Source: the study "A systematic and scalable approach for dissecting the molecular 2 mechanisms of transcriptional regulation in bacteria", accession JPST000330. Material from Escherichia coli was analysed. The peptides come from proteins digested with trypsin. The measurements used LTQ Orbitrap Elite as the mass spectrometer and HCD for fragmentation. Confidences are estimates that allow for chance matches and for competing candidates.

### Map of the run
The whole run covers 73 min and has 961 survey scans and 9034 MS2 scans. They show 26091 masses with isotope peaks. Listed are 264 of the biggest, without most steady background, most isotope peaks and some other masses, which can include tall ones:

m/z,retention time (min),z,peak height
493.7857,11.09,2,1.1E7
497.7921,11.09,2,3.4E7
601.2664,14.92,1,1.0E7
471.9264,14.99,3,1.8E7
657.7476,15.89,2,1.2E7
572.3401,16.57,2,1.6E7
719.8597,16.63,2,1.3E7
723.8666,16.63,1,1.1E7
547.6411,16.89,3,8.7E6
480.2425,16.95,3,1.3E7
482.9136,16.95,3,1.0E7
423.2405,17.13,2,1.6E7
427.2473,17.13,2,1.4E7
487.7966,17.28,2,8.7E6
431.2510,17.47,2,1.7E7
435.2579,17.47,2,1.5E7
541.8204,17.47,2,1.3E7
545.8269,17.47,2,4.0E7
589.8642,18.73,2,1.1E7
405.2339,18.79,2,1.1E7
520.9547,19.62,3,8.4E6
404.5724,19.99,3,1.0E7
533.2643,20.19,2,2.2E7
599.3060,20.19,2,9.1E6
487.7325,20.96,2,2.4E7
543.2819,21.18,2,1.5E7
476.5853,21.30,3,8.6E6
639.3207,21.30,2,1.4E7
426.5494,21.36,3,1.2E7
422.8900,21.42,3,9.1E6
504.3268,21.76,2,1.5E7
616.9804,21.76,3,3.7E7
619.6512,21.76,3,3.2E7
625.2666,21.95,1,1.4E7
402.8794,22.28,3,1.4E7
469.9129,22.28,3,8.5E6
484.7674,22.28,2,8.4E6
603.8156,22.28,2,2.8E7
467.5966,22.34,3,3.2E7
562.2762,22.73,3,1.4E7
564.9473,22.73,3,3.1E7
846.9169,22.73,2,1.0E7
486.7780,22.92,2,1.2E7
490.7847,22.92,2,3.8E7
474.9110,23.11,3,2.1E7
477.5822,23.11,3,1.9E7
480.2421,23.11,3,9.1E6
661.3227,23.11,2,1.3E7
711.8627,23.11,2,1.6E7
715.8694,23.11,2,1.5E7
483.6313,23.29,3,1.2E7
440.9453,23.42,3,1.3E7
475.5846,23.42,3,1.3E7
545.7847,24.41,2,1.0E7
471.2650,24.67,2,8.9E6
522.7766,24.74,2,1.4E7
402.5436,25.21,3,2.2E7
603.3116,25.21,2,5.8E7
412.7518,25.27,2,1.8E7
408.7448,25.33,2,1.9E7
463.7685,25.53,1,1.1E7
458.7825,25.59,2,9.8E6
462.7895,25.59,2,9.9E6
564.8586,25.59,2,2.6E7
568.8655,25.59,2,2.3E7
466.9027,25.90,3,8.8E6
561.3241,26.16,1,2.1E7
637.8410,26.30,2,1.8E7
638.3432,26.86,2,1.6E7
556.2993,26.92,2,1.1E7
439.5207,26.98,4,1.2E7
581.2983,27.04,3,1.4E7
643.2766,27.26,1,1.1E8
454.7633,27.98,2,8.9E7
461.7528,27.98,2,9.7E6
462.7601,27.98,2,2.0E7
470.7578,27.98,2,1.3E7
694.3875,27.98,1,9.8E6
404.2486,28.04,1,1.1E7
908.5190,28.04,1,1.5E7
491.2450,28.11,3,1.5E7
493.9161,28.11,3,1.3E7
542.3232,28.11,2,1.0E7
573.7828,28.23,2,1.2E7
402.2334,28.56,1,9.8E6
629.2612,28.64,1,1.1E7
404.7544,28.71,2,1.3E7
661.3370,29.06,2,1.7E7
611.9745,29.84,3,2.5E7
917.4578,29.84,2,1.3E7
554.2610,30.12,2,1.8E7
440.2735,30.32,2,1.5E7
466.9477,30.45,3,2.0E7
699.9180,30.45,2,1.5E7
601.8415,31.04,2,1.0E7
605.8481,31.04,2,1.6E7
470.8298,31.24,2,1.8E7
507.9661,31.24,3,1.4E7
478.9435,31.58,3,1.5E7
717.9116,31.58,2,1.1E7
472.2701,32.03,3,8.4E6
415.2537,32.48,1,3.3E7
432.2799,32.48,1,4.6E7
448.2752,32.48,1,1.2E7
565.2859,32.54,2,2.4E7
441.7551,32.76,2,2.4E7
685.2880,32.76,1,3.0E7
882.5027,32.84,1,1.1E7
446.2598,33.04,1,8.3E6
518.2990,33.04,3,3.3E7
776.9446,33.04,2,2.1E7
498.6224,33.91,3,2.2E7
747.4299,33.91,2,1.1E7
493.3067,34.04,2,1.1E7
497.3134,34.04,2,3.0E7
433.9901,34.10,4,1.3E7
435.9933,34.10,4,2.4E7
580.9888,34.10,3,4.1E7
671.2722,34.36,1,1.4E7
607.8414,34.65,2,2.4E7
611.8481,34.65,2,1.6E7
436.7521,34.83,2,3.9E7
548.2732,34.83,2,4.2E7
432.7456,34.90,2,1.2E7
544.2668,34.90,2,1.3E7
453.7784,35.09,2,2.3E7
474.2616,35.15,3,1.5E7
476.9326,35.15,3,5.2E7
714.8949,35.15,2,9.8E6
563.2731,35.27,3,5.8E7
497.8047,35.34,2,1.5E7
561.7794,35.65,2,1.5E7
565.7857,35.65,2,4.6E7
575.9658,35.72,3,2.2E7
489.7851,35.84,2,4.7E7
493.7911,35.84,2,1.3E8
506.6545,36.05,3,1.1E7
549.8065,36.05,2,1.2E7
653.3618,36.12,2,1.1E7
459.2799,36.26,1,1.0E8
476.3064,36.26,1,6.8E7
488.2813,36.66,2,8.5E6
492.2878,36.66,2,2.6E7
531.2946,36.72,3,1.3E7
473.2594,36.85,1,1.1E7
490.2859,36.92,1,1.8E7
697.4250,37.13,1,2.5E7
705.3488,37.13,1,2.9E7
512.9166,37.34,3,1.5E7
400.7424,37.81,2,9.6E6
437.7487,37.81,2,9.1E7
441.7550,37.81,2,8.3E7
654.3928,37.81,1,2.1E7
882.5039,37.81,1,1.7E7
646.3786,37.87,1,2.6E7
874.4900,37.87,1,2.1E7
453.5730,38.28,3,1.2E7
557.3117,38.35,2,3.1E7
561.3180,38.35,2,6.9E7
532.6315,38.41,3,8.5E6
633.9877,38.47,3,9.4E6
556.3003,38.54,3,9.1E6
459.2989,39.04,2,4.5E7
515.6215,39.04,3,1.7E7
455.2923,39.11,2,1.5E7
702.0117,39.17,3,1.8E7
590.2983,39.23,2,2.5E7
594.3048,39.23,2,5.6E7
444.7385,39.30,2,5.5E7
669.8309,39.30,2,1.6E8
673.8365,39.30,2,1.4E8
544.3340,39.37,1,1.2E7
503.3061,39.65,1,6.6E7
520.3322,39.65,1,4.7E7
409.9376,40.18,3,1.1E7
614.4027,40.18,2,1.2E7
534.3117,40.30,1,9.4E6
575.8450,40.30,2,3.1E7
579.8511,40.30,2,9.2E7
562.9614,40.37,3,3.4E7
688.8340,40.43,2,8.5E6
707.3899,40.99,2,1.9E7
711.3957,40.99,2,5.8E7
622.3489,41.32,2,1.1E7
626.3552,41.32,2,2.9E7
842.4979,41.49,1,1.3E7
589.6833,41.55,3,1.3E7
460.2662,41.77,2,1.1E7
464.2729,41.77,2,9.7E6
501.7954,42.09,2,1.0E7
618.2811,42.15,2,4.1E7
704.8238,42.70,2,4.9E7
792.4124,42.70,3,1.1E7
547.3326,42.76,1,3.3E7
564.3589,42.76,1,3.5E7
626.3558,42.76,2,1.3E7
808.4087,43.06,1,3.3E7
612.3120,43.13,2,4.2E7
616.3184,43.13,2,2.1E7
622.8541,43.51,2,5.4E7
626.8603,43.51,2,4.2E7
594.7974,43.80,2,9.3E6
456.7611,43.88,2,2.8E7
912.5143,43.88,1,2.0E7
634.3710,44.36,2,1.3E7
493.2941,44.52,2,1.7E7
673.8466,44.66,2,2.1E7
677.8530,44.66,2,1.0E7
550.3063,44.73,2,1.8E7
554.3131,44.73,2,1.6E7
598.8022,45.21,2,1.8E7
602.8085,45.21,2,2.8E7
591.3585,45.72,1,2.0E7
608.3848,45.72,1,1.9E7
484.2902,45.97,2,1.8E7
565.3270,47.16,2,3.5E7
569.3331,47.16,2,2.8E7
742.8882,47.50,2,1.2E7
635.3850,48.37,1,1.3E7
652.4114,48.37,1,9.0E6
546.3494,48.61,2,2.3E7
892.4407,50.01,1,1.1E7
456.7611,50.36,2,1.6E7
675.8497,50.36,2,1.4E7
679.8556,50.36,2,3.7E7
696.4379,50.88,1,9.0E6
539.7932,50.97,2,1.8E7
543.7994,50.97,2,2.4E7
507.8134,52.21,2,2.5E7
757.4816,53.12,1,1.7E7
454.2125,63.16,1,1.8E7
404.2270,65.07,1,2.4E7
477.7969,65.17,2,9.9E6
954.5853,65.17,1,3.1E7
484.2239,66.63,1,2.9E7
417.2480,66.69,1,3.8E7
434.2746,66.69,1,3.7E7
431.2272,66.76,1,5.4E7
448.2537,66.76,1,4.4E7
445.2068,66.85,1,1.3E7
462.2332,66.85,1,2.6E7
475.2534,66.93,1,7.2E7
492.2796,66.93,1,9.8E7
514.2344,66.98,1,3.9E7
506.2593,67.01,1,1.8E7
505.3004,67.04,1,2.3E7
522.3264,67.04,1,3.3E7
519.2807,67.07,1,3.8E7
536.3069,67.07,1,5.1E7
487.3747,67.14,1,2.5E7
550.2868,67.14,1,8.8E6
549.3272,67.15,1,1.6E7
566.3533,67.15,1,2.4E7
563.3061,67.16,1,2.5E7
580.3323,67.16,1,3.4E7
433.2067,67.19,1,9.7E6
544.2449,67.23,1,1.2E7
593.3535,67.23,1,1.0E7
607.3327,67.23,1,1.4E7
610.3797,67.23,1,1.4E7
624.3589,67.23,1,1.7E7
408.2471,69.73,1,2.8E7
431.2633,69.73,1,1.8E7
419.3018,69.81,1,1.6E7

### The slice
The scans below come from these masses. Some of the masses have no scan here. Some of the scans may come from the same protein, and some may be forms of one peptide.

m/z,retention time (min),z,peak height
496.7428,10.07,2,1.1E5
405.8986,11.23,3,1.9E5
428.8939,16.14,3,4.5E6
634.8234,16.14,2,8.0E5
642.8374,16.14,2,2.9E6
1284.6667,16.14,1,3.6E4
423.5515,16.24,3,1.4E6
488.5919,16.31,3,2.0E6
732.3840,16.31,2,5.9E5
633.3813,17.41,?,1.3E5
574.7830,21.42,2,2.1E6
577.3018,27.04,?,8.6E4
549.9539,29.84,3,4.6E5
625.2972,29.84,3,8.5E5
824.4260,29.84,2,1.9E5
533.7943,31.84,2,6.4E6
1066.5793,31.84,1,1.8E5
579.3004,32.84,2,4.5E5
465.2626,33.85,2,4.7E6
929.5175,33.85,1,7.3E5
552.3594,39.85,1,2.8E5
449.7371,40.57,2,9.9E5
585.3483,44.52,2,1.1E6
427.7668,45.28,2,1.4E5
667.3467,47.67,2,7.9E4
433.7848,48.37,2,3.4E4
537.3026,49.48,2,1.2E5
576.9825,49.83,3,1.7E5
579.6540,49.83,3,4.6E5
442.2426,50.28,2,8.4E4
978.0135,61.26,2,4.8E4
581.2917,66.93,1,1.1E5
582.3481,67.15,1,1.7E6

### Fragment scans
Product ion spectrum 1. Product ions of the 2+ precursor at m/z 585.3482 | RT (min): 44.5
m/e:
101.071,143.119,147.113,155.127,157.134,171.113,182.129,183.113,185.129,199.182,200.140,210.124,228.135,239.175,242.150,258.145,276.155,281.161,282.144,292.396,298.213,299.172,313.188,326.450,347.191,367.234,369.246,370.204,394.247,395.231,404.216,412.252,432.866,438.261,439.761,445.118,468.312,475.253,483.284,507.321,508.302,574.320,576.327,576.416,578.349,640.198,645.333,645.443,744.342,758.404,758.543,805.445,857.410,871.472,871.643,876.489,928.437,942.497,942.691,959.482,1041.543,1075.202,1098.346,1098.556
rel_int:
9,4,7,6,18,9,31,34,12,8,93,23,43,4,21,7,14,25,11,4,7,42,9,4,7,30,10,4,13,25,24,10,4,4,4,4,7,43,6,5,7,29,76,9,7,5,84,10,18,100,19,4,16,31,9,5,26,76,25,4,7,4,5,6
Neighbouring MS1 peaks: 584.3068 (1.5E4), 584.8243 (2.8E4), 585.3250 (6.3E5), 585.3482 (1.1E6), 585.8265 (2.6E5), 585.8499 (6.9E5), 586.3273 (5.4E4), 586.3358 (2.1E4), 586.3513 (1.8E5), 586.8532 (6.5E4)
Fragment ions: 200.14 -> a2; 228.14 -> b2; 475.25 -> y5; 299.17 -> b3; 574.32 -> y6; 281.16 -> b3-H2O; 395.23 -> b4-NH3; 404.22 -> y4; 210.12 -> b2-H2O; 242.15 -> AVA internal; 157.13 -> AI-CO internal; 276.16 -> y2; 394.25 -> b4-H2O; 185.13 -> AI internal; 282.14 -> b3-NH3; 412.25 -> b4; 369.25 -> AILA internal; 101.07 -> a1; 171.11 -> VA internal; 298.21 -> AIL internal; 347.19 -> y3; 147.11 -> y1; 258.15 -> y2-H2O; 507.32 -> b5-H2O; 143.12 -> VA-CO internal
First choice: QVAILAVAGAEK
Certainty: 99%
Protein: ATP synthase subunit b (atpF, P0ABA2)

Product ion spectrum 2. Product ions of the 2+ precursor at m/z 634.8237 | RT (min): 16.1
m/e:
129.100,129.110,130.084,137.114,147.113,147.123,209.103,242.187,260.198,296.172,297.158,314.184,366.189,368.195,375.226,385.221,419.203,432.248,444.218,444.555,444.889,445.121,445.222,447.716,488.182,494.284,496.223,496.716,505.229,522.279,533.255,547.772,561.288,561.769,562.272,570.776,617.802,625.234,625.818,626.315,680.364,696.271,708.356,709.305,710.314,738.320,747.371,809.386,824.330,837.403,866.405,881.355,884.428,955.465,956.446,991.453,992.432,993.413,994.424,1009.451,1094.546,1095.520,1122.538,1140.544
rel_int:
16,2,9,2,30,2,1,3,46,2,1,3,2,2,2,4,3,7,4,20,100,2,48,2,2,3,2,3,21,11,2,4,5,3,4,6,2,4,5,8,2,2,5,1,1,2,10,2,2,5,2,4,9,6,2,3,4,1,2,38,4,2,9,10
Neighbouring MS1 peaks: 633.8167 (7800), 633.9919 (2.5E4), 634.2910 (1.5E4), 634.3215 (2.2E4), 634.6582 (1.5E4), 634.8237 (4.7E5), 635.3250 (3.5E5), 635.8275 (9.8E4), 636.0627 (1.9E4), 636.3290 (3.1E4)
Fragment ions: 260.20 -> y2; 1009.45 -> b9; 147.11 -> y1; 505.23 -> b9++; 129.10 -> y1-H2O; 522.28 -> b5; 1140.54 -> y10; 747.37 -> y6; 884.43 -> y7; 130.08 -> y1-NH3; 1122.54 -> b10; 626.32 -> parent-NH3++; 432.25 -> y4; 570.78 -> y10++; 955.47 -> y8; 625.82 -> parent-H2O++; 561.29 -> y5; 708.36 -> b6; 837.40 -> b7; 385.22 -> b4; 992.43 -> b9-NH3; 562.27 -> b10++ iso1; 1094.55 -> a10; 242.19 -> y2-H2O; 419.20 -> b7++; 314.18 -> b3; 561.77 -> b10++; 494.28 -> a5; 496.72 -> b9-NH3++; 680.36 -> a6; 368.20 -> b4-NH3; 296.17 -> b3-H2O; 488.18 -> WEGD internal; 375.23 -> y3; 447.72 -> b8++; 496.22 -> b9-H2O++; 209.10 -> AH internal; 297.16 -> b3-NH3
First choice: KGQAHWEGDIK
Certainty: 99%
Protein: Peroxiredoxin OsmC (osmC, P0C0L2)

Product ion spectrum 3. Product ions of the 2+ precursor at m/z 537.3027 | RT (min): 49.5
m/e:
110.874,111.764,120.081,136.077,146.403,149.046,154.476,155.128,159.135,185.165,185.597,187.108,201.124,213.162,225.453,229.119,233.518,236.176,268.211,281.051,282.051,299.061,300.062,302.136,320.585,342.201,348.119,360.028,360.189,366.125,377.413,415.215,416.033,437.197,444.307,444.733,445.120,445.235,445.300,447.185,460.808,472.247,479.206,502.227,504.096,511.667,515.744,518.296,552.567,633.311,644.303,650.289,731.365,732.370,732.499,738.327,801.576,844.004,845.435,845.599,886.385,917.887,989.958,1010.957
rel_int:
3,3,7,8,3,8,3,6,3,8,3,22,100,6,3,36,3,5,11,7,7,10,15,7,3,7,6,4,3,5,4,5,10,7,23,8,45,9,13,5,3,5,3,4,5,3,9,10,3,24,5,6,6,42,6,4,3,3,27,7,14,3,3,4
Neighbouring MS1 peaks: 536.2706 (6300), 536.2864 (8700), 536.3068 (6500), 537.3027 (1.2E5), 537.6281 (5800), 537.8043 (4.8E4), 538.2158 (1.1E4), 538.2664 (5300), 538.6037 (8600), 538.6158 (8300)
Fragment ions: 201.12 -> a2; 229.12 -> b2; 633.31 -> y5; 268.21 -> y2; 518.30 -> y4; 136.08 -> Y immonium; 342.20 -> b3; 302.14 -> VDS internal; 348.12 -> DSY-H2O internal; 155.13 -> y1; 366.13 -> DSY internal; 415.22 -> IVDS internal; 479.21 -> DSYI internal
First choice: DLIVDSYIK(+8.01)
Certainty: 99%
Protein: Modulator of FtsH protease HflC (hflC, P0ABC5)

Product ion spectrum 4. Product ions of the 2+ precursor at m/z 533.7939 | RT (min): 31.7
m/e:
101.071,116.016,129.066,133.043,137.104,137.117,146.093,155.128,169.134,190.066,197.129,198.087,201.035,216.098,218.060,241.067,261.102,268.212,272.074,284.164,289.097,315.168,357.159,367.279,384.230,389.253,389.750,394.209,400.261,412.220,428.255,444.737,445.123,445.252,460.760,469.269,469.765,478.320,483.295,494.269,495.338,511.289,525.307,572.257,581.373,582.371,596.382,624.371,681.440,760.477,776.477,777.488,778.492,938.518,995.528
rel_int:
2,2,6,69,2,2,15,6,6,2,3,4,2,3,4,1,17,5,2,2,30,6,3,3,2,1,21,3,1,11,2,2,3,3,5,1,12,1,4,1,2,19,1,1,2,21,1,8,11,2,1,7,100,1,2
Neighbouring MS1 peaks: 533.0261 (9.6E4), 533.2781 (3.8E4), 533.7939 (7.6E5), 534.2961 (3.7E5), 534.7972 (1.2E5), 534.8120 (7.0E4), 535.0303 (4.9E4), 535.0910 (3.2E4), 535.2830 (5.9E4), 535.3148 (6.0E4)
Fragment ions: 778.49 -> y7; 133.04 -> C(cam) immonium; 289.10 -> b3; 389.75 -> y7++; 582.37 -> y5; 511.29 -> PVSQV internal; 261.10 -> a3; 469.77 -> y8++; 412.22 -> PVSQ internal; 681.44 -> y6; 624.37 -> PVSQVL internal; 155.13 -> y1; 129.07 -> b2; 315.17 -> VSQ internal; 169.13 -> PV-CO internal; 268.21 -> y2; 460.76 -> y8-H2O++; 198.09 -> SQ-H2O internal; 218.06 -> GC(+57.02) internal; 367.28 -> y3; 197.13 -> PV internal; 216.10 -> SQ internal; 357.16 -> C(+57.02)PV internal; 495.34 -> y4; 137.12 -> y1-H2O; 101.07 -> a2; 760.48 -> y7-H2O; 284.16 -> PVS internal; 428.26 -> SQVL internal; 190.07 -> GC(+57.02)-CO internal; 938.52 -> y8
First choice: AGC(+57.02)PVSQVLK(+8.01)
Certainty: 99%
Protein: Peroxiredoxin OsmC (osmC, P0C0L2)

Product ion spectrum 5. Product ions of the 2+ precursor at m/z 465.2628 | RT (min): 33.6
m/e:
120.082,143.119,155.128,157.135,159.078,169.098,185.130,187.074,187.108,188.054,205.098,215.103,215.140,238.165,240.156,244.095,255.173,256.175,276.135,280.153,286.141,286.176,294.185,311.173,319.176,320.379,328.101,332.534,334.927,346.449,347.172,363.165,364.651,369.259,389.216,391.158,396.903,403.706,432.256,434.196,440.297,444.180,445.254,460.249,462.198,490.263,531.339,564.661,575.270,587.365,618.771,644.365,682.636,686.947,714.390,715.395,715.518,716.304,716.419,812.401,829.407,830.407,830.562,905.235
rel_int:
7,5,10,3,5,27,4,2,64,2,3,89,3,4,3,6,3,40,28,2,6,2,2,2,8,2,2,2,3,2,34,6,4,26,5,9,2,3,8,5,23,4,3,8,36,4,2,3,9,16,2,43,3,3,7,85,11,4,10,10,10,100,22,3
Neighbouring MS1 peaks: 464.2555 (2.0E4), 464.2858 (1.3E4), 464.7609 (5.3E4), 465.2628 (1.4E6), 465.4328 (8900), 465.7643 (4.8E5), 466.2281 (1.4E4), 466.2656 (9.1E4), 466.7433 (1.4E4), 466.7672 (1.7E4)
Fragment ions: 215.10 -> b2; 187.11 -> a2; 256.18 -> y2; 347.17 -> AGFA internal; 276.14 -> AGF internal; 369.26 -> y3; 440.30 -> y4; 587.37 -> y5; 155.13 -> y1; 391.16 -> DAGF internal; 120.08 -> F immonium; 286.14 -> b3; 244.10 -> DAG internal; 159.08 -> DA-CO internal; 389.22 -> GFAI internal; 238.17 -> y2-H2O; 185.13 -> AI internal; 205.10 -> GF internal; 215.14 -> IT internal; 157.14 -> AI-CO internal; 187.07 -> DA internal; 294.19 -> y5++; 286.18 -> AIT internal
First choice: VDAGFAITK(+8.01)
Certainty: 99%
Protein: Peroxiredoxin OsmC (osmC, P0C0L2)

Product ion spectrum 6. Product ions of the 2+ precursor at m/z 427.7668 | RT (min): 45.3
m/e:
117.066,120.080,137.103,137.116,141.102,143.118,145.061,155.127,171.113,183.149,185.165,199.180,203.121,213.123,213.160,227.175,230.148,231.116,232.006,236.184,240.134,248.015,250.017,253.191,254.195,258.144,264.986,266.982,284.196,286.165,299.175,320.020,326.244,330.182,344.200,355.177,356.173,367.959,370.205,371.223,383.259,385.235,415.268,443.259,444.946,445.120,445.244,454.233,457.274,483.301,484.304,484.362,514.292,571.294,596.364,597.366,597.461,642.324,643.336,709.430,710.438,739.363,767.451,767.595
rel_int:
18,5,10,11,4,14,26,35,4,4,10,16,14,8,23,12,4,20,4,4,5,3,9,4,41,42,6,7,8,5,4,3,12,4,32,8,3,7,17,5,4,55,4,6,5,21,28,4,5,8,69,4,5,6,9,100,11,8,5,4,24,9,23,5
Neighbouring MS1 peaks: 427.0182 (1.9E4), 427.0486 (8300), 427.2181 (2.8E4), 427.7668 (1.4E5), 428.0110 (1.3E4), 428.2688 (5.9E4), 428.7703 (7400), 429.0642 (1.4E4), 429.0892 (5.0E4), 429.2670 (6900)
Fragment ions: 484.30 -> y4; 385.24 -> y3; 258.14 -> b3; 254.20 -> y2; 155.13 -> y1; 344.20 -> LVM internal; 145.06 -> b2; 213.16 -> LV internal; 231.12 -> VM internal; 117.07 -> a2; 199.18 -> LL-CO internal; 143.12 -> GL-CO internal; 203.12 -> VM-CO internal; 227.18 -> LL internal; 326.24 -> LLV internal; 137.12 -> y1-H2O; 185.17 -> LV-CO internal; 284.20 -> GLL internal; 240.13 -> b3-H2O; 330.18 -> VMV internal; 383.26 -> GLLV internal; 236.18 -> y2-H2O; 230.15 -> a3; 171.11 -> GL internal
First choice: SGLLVMVK(+8.01)
Certainty: 99%
Protein: Glutamine-binding periplasmic protein (glnH, P0AEQ5)

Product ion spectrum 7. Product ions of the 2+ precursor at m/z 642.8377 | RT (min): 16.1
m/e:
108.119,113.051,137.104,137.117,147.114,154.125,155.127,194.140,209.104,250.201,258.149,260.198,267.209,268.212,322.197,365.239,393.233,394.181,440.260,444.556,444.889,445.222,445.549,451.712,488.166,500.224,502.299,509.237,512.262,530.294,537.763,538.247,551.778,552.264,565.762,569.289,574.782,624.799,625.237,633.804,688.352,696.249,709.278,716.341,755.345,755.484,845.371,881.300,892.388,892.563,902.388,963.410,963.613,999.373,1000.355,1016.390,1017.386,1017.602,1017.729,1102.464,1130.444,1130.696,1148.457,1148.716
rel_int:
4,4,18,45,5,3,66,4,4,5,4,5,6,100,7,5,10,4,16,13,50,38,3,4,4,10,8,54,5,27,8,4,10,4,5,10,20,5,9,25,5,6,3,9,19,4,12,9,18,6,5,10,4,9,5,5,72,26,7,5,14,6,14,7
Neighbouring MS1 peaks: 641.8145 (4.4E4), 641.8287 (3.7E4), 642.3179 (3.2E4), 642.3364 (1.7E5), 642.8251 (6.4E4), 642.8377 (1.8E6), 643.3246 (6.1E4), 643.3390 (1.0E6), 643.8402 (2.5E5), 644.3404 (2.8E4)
Fragment ions: 268.21 -> y2; 155.13 -> y1; 509.24 -> b9++; 137.12 -> y1-H2O; 530.29 -> b5; 574.78 -> y10++; 440.26 -> y4; 393.23 -> b4; 500.22 -> b9-H2O++; 502.30 -> a5; 537.76 -> y9-NH3++; 322.20 -> b3; 250.20 -> y2-H2O; 365.24 -> a4; 394.18 -> GQAH internal; 194.14 -> b2
First choice: K(+8.01)GQAHWEGDIK(+8.01)
Certainty: 99%
Protein: Peroxiredoxin OsmC (osmC, P0C0L2)

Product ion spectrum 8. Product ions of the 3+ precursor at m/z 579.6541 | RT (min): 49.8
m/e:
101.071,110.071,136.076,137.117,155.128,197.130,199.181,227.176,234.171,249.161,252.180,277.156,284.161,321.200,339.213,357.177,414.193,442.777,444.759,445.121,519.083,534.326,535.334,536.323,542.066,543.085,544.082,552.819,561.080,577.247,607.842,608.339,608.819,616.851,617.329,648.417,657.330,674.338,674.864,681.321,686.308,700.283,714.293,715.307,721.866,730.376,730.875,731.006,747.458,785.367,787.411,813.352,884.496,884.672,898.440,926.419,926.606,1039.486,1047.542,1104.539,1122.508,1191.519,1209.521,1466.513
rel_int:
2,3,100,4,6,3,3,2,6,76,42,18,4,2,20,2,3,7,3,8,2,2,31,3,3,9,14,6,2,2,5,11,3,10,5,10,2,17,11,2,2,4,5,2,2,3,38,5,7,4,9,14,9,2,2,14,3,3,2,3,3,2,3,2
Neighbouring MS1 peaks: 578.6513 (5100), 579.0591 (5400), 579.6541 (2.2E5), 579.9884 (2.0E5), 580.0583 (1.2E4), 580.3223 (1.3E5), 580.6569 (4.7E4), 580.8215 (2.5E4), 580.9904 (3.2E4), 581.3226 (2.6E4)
Fragment ions: 136.08 -> Y immonium; 249.16 -> a2; 252.18 -> y2; 535.33 -> y5; 339.21 -> y3; 277.16 -> b2; 608.34 -> y11-NH3++; 616.85 -> y11++; 648.42 -> y6; 442.78 -> y8++; 552.82 -> y10++; 155.13 -> y1; 234.17 -> y2-H2O; 607.84 -> y11-H2O++; 137.12 -> y1-H2O; 284.16 -> PVS internal; 199.18 -> LL-CO internal; 110.07 -> H immonium; 414.19 -> LDQG internal; 197.13 -> PV internal; 357.18 -> LDQ internal; 321.20 -> y3-H2O; 227.18 -> LL internal; 101.07 -> Q immonium
First choice: YLLDQGYHVIPVSPK(+8.01)
Certainty: 99%
Protein: Uncharacterized protein YccU (yccU, P75874)

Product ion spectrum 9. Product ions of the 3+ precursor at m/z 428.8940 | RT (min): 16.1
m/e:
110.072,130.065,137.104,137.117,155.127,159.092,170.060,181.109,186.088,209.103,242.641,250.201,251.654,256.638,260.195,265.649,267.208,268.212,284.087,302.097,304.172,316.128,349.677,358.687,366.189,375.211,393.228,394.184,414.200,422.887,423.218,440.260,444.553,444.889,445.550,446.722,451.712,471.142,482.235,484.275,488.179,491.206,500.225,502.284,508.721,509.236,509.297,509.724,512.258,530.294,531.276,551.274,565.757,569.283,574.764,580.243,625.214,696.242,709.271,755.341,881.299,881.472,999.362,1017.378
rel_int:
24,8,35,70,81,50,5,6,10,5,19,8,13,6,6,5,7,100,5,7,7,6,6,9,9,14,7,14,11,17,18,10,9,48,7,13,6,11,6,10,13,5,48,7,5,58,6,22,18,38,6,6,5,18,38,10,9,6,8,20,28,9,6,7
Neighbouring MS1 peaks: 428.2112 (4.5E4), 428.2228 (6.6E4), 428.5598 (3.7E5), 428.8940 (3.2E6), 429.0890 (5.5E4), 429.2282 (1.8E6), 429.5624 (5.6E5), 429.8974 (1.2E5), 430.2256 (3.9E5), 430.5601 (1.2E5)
Same neutral mass as scan 7, at another charge and at about the same time. Shared peaks include that scan's b4, b5, b9++, y1, y2 and y4.
Fragment ions: 268.21 -> y2; 155.13 -> y1; 137.12 -> y1-H2O; 509.24 -> b9++; 159.09 -> W immonium; 500.23 -> b9-H2O++; 574.76 -> y10++; 530.29 -> b5; 110.07 -> H immonium; 423.22 -> b7++; 569.28 -> y5; 422.89 -> parent-H2O+++; 394.18 -> GQAH internal; 375.21 -> b4-H2O; 488.18 -> WEGD internal; 446.72 -> y7++; 414.20 -> b7-H2O++; 440.26 -> y4; 186.09 -> GQ internal; 358.69 -> b6++; 250.20 -> y2-H2O; 302.10 -> EGD internal; 393.23 -> b4; 451.71 -> b8++; 181.11 -> AH-CO internal; 316.13 -> WE internal; 551.27 -> y5-H2O; 482.24 -> y8++; 256.64 -> b5-H2O++; 349.68 -> b6-H2O++; 284.09 -> EGD-H2O internal; 265.65 -> b5++; 209.10 -> AH internal; 565.76 -> b10++
First choice: K(+8.01)GQAHWEGDIK(+8.01)
Certainty: 99%
Protein: Peroxiredoxin OsmC (osmC, P0C0L2)

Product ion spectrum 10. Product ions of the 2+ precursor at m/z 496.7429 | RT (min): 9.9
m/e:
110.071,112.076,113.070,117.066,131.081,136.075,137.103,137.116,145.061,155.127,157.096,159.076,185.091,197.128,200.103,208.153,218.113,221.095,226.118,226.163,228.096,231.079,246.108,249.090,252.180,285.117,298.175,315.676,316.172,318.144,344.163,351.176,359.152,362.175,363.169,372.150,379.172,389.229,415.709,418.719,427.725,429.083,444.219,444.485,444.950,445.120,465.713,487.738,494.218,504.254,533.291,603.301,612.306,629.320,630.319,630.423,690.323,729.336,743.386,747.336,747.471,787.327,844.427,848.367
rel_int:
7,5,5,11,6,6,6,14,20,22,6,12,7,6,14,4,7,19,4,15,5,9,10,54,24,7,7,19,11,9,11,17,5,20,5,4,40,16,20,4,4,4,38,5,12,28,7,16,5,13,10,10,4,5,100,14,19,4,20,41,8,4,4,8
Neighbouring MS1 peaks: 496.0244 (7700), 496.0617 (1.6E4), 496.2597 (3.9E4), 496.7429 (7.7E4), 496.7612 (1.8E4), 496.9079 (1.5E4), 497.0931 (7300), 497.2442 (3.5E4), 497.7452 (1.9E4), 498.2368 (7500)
Fragment ions: 444.22 -> y9-H2O++; 155.13 -> y1; 415.71 -> y8-H2O++; 145.06 -> b2; 389.23 -> y3; 487.74 -> parent-H2O++; 226.16 -> y2; 137.12 -> y1-H2O; 504.25 -> y4; 117.07 -> a2; 246.11 -> b3; 218.11 -> a3; 285.12 -> b4-H2O; 136.08 -> Y immonium; 228.10 -> b3-H2O; 359.15 -> GSVD internal; 372.15 -> b5-H2O; 208.15 -> y2-H2O
First choice: SGTGSVDYAK(+8.01)
Certainty: 99%
Protein: Glutamine-binding periplasmic protein (glnH, P0AEQ5)

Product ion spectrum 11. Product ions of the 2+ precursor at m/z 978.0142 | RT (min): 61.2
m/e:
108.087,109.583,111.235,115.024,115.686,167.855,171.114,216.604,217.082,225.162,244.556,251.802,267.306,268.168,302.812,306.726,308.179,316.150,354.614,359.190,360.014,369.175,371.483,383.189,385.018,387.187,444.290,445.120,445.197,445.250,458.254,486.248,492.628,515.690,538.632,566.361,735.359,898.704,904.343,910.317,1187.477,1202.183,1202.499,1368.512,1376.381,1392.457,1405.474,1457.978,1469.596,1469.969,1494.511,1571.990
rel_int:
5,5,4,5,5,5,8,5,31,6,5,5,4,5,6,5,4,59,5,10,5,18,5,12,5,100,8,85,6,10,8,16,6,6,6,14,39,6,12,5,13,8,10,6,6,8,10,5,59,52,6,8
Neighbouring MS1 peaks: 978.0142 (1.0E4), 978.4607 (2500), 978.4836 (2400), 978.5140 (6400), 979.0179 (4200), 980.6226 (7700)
Fragment ions: 387.19 -> b4; 316.15 -> b3; 217.08 -> b2; 369.18 -> b4-H2O; 486.25 -> b5; 383.19 -> PGID internal; 359.19 -> a4; 458.25 -> a5; 268.17 -> AVP internal
First choice: SEVAVPGIDASTFDGIIQK(+8.01)
Certainty: 90%
Protein: Peroxiredoxin OsmC (osmC, P0C0L2)

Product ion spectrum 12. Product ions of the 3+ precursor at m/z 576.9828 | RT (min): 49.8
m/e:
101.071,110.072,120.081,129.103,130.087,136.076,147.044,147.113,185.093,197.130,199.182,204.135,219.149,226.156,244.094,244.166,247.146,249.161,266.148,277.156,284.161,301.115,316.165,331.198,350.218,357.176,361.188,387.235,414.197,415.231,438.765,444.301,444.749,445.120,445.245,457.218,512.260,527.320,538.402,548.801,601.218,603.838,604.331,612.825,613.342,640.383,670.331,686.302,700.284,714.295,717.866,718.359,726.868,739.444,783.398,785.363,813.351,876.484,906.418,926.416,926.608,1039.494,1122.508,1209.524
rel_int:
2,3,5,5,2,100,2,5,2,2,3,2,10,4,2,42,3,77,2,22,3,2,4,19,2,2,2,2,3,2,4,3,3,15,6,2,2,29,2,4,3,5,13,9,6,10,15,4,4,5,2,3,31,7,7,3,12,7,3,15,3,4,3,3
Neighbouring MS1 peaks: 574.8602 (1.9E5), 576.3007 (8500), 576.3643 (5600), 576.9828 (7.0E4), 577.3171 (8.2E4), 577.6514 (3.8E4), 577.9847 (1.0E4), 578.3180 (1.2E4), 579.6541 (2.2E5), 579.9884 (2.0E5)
Against scan 8, the neutral mass is about 8.01 Da lighter. Recurring here: scan 8's b2. Moved by the same mass, divided by the ion's charge: that scan's y1 to 147.11, y2 to 244.17, y3 to 331.20, y5 to 527.32, y8++ to 438.77.
Fragment ions: 136.08 -> Y immonium; 249.16 -> a2; 244.17 -> y2; 726.87 -> y13++; 527.32 -> y5; 277.16 -> b2; 331.20 -> y3; 670.33 -> y12++; 604.33 -> y11-NH3++; 640.38 -> y6; 612.83 -> y11++; 783.40 -> b14-NH3++; 739.44 -> y7; 876.48 -> y8; 147.11 -> y1; 129.10 -> y1-H2O; 603.84 -> y11-H2O++; 438.77 -> y8++; 226.16 -> y2-H2O; 548.80 -> y10++; 284.16 -> PVS internal; 718.36 -> y13-NH3++; 110.07 -> H immonium; 414.20 -> LDQG internal; 266.15 -> PVS-H2O internal; 244.09 -> DQ internal; 350.22 -> HVI internal; 301.12 -> DQG internal; 101.07 -> Q immonium; 357.18 -> LDQ internal; 130.09 -> y1-NH3; 457.22 -> GYHV internal; 717.87 -> y13-H2O++; 197.13 -> PV internal; 185.09 -> SP internal
First choice: YLLDQGYHVIPVSPK
Certainty: 99%
Protein: Uncharacterized protein YccU (yccU, P75874)

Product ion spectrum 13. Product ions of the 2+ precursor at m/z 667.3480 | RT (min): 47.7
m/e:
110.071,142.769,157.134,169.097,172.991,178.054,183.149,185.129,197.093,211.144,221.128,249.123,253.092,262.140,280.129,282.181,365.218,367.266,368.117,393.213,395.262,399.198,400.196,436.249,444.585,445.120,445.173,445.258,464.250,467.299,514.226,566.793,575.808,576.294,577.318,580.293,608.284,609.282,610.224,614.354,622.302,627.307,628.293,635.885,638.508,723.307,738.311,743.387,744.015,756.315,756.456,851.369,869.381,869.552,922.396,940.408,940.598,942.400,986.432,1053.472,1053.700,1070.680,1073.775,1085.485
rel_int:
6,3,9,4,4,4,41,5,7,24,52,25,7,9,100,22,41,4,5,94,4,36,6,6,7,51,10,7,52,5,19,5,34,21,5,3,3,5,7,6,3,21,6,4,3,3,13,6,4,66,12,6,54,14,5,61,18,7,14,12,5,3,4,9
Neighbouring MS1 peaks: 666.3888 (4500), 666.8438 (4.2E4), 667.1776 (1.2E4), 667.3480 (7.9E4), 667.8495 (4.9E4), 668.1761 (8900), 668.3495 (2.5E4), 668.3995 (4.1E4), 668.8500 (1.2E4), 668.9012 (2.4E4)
Fragment ions: 221.13 -> a2; 249.12 -> b2; 614.35 -> y5; 436.25 -> y7++; 467.30 -> y4
First choice: TFVDQEFAQIK(+8.01)
Certainty: 65%
Alternatives: something else (confidence 35%)
Protein: Bifunctional aspartokinase/homoserine dehydrogenase 1 (thrA, P00561), if the peptide is right

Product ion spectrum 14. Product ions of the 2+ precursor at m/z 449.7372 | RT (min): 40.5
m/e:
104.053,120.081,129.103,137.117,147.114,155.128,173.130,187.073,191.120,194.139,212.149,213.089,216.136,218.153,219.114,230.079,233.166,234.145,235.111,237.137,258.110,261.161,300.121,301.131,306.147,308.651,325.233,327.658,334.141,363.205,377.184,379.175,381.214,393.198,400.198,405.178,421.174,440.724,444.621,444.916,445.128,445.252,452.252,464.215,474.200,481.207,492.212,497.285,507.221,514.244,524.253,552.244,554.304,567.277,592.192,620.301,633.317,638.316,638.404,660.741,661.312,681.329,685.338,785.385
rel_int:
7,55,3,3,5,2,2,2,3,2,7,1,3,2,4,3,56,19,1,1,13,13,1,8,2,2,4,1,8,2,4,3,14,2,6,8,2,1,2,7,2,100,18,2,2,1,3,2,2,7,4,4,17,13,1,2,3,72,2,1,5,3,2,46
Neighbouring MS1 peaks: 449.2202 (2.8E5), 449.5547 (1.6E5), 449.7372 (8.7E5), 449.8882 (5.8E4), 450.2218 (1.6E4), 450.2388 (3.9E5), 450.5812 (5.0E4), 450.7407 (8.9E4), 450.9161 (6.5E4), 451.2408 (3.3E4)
Fragment ions: 638.32 -> y6; 233.17 -> a2; 120.08 -> F immonium; 785.39 -> y7; 234.15 -> y2; 452.25 -> y4; 381.21 -> y3; 258.11 -> ADA internal; 567.28 -> y5; 261.16 -> b2; 405.18 -> FADA internal; 334.14 -> FAD internal; 147.11 -> y1; 219.11 -> FA internal; 129.10 -> y1-H2O; 216.14 -> y2-H2O; 191.12 -> FA-CO internal; 620.30 -> y6-H2O; 421.17 -> DAFS internal; 187.07 -> AD internal; 363.21 -> y3-H2O; 393.20 -> y7++; 306.15 -> AFS internal; 235.11 -> FS internal
First choice: LFADAFSK
Certainty: 99%
Protein: Modulator of FtsH protease HflC (hflC, P0ABC5)

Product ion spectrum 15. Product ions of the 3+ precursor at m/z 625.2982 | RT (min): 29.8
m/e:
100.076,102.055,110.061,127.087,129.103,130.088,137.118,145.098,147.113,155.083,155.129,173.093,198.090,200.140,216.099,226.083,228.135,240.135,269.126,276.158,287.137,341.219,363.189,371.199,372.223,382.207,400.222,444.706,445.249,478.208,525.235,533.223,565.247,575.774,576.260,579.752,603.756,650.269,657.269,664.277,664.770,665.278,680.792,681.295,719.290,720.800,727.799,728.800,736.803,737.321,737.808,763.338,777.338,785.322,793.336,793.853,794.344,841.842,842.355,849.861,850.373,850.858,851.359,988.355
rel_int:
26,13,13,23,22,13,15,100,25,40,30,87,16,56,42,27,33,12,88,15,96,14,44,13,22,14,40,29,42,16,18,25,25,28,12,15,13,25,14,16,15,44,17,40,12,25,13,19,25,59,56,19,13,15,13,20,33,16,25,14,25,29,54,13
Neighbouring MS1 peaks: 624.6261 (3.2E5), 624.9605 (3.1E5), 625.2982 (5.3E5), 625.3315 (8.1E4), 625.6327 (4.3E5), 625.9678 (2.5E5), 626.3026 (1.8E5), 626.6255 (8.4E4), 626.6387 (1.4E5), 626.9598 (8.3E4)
Fragment ions: no assignments
First choice: unknown

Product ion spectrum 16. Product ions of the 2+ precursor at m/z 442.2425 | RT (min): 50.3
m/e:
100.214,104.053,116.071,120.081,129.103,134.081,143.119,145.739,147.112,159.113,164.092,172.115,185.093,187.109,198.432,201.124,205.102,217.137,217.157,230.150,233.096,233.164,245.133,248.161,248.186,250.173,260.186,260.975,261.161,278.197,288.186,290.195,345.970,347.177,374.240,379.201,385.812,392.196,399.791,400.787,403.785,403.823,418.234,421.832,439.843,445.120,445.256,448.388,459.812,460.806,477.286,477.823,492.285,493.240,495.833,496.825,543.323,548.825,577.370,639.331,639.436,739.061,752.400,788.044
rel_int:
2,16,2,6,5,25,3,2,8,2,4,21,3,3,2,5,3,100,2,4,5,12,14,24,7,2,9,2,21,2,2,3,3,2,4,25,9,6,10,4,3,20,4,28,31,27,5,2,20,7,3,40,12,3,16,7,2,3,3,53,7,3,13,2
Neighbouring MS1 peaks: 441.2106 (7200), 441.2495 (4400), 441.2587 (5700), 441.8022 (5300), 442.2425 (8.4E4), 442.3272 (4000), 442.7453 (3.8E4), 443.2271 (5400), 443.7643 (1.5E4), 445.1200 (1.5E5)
Fragment ions: 217.14 -> a2; 379.20 -> y3; 248.16 -> y2; 104.05 -> M immonium; 245.13 -> b2; 492.29 -> y4; 147.11 -> y1; 120.08 -> F immonium; 392.20 -> b3; 129.10 -> y1-H2O; 374.24 -> IFL internal; 230.15 -> y2-H2O; 493.24 -> FLMT internal
First choice: MIFLMTK
Certainty: 99%
Protein: Transcriptional regulator GadE (gadE, P63206)

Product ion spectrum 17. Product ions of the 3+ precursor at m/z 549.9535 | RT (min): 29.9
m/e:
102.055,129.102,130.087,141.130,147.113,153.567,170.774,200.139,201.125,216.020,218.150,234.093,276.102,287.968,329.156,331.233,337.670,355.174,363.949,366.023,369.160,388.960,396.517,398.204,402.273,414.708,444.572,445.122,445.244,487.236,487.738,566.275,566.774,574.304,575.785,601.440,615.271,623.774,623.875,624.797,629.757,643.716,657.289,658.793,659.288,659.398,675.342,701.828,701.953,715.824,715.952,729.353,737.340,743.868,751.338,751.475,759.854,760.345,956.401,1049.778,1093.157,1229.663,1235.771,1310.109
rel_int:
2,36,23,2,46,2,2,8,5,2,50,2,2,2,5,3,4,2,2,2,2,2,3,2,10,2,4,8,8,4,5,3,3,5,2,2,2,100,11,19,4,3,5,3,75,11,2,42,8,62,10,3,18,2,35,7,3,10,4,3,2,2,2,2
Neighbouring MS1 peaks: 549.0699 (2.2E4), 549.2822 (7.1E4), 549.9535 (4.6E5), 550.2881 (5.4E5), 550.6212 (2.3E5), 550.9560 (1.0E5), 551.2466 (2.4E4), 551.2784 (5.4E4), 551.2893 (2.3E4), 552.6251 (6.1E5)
Fragment ions: 623.77 -> b11++; 659.29 -> b12++; 715.82 -> b13++; 218.15 -> y2; 147.11 -> y1; 129.10 -> y1-H2O; 751.34 -> b14++; 130.09 -> y1-NH3; 402.27 -> y4; 200.14 -> y2-H2O; 329.16 -> b5-NH3++; 574.30 -> y6; 487.74 -> y10++; 201.13 -> y2-NH3; 657.29 -> b5-NH3; 487.24 -> b8++; 337.67 -> b5++; 566.77 -> b10++ iso1; 331.23 -> y3; 566.28 -> b10++; 355.17 -> b3; 675.34 -> y7; 102.06 -> E immonium; 615.27 -> b11-NH3++
First choice: (-17.03)-QSRYRLGETGDAIAK
Certainty: 99%
Protein: Uncharacterized protein YqjD (yqjD, P64583)

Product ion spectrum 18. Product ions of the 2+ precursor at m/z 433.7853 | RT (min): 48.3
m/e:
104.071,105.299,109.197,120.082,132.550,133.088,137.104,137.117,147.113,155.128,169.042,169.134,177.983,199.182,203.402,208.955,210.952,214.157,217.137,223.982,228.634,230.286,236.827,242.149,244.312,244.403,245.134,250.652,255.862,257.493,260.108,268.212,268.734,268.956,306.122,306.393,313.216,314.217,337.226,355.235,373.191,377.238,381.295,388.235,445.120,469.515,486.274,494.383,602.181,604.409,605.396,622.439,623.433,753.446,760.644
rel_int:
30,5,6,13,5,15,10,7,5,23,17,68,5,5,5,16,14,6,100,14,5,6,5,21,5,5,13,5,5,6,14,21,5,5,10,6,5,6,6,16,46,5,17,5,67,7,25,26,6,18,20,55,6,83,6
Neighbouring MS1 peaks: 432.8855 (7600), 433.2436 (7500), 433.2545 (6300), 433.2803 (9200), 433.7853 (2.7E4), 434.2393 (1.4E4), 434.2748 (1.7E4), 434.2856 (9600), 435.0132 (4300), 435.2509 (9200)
Fragment ions: 217.14 -> a2; 622.44 -> y5; 373.19 -> b3; 494.38 -> y4; 486.27 -> b4; 155.13 -> y1; 268.21 -> y2; 381.30 -> y3; 355.24 -> QLI internal; 245.13 -> b2; 137.12 -> y1-H2O; 623.43 -> y5 iso1; 377.24 -> y6++
First choice: IMQLILK(+8.01)
Certainty: 99%
Protein: Transcriptional regulator GadE (gadE, P63206)

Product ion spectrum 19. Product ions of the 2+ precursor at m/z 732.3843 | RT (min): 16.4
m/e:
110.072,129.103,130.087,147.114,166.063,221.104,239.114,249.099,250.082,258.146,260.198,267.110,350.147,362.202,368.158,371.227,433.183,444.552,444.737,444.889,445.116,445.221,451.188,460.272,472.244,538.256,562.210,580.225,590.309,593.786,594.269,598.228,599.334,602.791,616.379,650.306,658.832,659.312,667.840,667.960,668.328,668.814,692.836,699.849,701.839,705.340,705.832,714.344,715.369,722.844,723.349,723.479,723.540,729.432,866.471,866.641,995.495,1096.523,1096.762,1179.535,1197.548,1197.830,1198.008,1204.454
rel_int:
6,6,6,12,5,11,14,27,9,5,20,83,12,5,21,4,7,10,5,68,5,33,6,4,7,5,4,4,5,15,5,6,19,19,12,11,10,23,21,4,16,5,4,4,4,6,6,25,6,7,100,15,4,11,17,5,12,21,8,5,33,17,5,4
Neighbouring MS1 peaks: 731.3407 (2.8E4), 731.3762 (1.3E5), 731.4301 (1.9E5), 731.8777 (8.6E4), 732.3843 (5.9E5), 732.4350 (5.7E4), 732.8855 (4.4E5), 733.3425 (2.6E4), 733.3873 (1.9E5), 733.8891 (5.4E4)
Fragment ions: 267.11 -> b2; 249.10 -> b2-H2O; 368.16 -> b3; 260.20 -> y2; 602.79 -> b10++; 599.33 -> y10++; 593.79 -> b10-H2O++; 239.11 -> a2; 147.11 -> y1; 616.38 -> y5; 350.15 -> b3-H2O; 129.10 -> y1-H2O; 110.07 -> H immonium; 130.09 -> y1-NH3; 451.19 -> b4-H2O; 594.27 -> b10-NH3++; 371.23 -> y3-H2O; 580.23 -> b5-H2O; 460.27 -> y4
First choice: EHTTEHLRAELK
Certainty: 99%
Protein: Uncharacterized protein YqjD (yqjD, P64583)

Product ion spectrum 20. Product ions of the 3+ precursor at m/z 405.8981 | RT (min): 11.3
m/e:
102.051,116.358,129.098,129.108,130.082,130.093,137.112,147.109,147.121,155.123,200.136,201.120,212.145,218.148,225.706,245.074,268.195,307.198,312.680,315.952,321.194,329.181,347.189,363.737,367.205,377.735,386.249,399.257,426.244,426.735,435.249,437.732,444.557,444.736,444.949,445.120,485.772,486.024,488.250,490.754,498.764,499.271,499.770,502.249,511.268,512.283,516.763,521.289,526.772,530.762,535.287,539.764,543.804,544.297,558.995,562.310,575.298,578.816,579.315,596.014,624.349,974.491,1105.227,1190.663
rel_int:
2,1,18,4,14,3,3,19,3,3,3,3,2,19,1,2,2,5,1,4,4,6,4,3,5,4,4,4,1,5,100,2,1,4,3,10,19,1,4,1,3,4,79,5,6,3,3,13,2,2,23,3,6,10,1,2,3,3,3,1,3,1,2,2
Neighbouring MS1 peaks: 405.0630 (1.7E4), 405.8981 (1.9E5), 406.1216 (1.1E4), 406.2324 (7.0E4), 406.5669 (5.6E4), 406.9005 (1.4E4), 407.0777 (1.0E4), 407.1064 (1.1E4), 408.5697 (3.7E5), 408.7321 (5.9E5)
Fragment ions: 435.25 -> b7++; 499.77 -> b8++; 535.29 -> b9++; 218.15 -> y2; 147.11 -> y1; 129.10 -> y1-H2O; 521.29 -> y9-H2O++; 329.18 -> y3-H2O; 511.27 -> b4-NH3; 426.74 -> b7-NH3++; 347.19 -> y3; 321.19 -> b5++; 377.74 -> b6++; 575.30 -> y5; 201.12 -> y2-NH3; 624.35 -> b5-NH3; 200.14 -> y2-H2O; 245.07 -> DE internal; 102.05 -> E immonium; 526.77 -> b9-NH3++; 312.68 -> b5-NH3++; 426.24 -> b7-H2O++
First choice: RRSQILDEAK
Certainty: 99%
Protein: ATP synthase subunit b (atpF, P0ABA2)

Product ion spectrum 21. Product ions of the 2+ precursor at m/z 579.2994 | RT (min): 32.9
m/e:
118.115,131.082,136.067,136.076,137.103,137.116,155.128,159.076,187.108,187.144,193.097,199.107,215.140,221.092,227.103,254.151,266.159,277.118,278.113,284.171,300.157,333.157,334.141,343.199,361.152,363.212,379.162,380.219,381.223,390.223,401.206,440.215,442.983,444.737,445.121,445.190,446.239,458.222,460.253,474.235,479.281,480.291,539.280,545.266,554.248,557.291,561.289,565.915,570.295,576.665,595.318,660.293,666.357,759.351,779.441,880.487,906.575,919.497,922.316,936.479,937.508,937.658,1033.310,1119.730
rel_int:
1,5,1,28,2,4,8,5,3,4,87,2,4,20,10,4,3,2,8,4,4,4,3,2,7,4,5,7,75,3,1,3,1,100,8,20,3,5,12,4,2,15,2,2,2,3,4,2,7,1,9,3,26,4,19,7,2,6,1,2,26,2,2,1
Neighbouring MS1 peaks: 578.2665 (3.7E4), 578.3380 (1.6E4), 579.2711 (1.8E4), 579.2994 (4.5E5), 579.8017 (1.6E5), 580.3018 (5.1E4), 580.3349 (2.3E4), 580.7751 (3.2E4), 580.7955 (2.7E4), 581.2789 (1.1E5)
Fragment ions: 193.10 -> a2; 381.22 -> y3; 136.08 -> Y immonium; 937.51 -> y9; 666.36 -> y6; 221.09 -> b2; 779.44 -> y7; 480.29 -> y4; 460.25 -> y9-H2O++; 227.10 -> PE internal; 595.32 -> y5; 155.13 -> y1; 278.11 -> b3; 570.30 -> parent-H2O++; 361.15 -> b4-H2O; 880.49 -> y8; 919.50 -> y9-H2O; 131.08 -> GT-CO internal; 159.08 -> GT internal; 379.16 -> b4; 474.24 -> b5-H2O; 187.14 -> TL-CO internal; 284.17 -> y2; 215.14 -> TL internal; 363.21 -> y3-H2O; 137.12 -> y1-H2O; 300.16 -> LAD internal; 266.16 -> y2-H2O; 660.29 -> b7-H2O; 390.22 -> y7++; 199.11 -> PE-CO internal; 343.20 -> GTLA internal; 401.21 -> TLAD internal
First choice: GYGTLADVPEK(+8.01)
Certainty: 99%
Protein: Uncharacterized protein YccU (yccU, P75874)

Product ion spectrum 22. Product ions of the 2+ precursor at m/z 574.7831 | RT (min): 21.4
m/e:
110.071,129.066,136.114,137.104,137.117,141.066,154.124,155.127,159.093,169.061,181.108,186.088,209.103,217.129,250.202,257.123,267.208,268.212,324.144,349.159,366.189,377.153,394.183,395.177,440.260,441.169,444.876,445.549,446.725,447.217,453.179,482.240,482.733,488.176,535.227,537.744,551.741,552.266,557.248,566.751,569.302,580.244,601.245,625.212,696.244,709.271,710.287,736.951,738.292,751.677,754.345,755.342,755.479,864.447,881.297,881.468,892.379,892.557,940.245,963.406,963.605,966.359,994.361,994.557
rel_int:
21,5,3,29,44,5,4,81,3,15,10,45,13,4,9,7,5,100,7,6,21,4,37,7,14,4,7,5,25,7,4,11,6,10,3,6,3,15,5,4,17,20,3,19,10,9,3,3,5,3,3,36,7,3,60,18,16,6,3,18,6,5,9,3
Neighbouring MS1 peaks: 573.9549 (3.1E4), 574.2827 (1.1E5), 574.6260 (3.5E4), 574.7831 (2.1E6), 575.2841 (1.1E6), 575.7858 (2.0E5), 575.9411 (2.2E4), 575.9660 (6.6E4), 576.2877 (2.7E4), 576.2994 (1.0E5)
Against scan 9, the neutral mass is about 136.11 Da lighter. Shared peaks include scan 9's y1, y2, y4, y7++ and y8++. Shifted by that mass: scan 9's b4 to 257.12 (b3 here), b5 to 394.18 (b4 here).
Fragment ions: 268.21 -> y2; 155.13 -> y1; 186.09 -> b2; 137.12 -> y1-H2O; 394.18 -> b4; 446.73 -> y7++; 110.07 -> H immonium; 366.19 -> a4; 569.30 -> y5; 169.06 -> b2-NH3; 440.26 -> y4; 209.10 -> AH internal; 482.24 -> y8++; 488.18 -> WEGD internal; 181.11 -> AH-CO internal; 250.20 -> y2-H2O; 395.18 -> AHW internal; 324.14 -> HW internal; 257.12 -> b3; 377.15 -> b4-NH3; 159.09 -> W immonium
First choice: GQAHWEGDIK(+8.01)
Certainty: 99%
Protein: Peroxiredoxin OsmC (osmC, P0C0L2)

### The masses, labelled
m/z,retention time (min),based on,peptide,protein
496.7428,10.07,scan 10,SGTGSVDYAK(+8.01),glnH
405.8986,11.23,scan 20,RRSQILDEAK,atpF
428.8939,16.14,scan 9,K(+8.01)GQAHWEGDIK(+8.01),osmC
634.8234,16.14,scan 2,KGQAHWEGDIK,osmC
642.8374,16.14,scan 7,K(+8.01)GQAHWEGDIK(+8.01),osmC
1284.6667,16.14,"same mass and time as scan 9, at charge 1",K(+8.01)GQAHWEGDIK(+8.01),osmC
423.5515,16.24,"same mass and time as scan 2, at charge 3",KGQAHWEGDIK,osmC
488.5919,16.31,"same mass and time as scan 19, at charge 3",EHTTEHLRAELK,yqjD
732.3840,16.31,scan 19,EHTTEHLRAELK,yqjD
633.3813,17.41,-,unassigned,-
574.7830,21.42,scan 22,GQAHWEGDIK(+8.01),osmC
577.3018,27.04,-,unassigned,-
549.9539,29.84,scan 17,(-17.03)-QSRYRLGETGDAIAK,yqjD
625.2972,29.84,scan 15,unassigned,-
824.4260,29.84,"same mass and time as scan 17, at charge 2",(-17.03)-QSRYRLGETGDAIAK,yqjD
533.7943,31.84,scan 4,AGC(+57.02)PVSQVLK(+8.01),osmC
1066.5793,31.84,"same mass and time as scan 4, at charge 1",AGC(+57.02)PVSQVLK(+8.01),osmC
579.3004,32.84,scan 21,GYGTLADVPEK(+8.01),yccU
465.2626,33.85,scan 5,VDAGFAITK(+8.01),osmC
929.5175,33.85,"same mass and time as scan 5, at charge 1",VDAGFAITK(+8.01),osmC
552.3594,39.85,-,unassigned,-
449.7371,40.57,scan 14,LFADAFSK,hflC
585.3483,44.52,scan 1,QVAILAVAGAEK,atpF
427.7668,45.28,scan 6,SGLLVMVK(+8.01),glnH
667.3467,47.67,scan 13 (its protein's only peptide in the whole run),TFVDQEFAQIK(+8.01) (uncertain),"thrA, if the peptide is right (rests on one peptide)"
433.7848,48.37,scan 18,IMQLILK(+8.01),gadE
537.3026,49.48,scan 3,DLIVDSYIK(+8.01),hflC
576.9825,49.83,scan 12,YLLDQGYHVIPVSPK,yccU
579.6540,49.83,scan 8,YLLDQGYHVIPVSPK(+8.01),yccU
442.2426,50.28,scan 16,MIFLMTK,gadE
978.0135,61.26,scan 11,SEVAVPGIDASTFDGIIQK(+8.01),osmC
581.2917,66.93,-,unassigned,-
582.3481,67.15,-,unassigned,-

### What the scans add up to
- Scans 1 and 20: 2 peptides of ATP synthase subunit b (atpF, P0ABA2). These scans cover residues 82-91 and 123-134 of its 156 residues.
- Scans 2, 4, 5, 7, 9, 11 and 22: 5 peptides of Peroxiredoxin OsmC (osmC, P0C0L2). These scans cover residues 6-16, 89-97, 102-120 and 123-132 of its 143 residues.
- Scans 3 and 14: 2 peptides of Modulator of FtsH protease HflC (hflC, P0ABC5). These scans cover residues 86-94 and 282-289 of its 334 residues.
- Scans 6 and 10: 2 peptides of Glutamine-binding periplasmic protein (glnH, P0AEQ5). These scans cover residues 110-117 and 138-147 of its 248 residues.
- Scans 8, 12 and 21: 2 peptides of Uncharacterized protein YccU (yccU, P75874). These scans cover residues 35-49 and 60-70 of its 137 residues.
- Scans 16 and 18: 2 peptides of Transcriptional regulator GadE (gadE, P63206). These scans cover residues 1-7 and 123-129 of its 175 residues.
- Scans 17 and 19: 2 peptides of Uncharacterized protein YqjD (yqjD, P64583). These scans cover residues 4-15 and 49-63 of its 101 residues.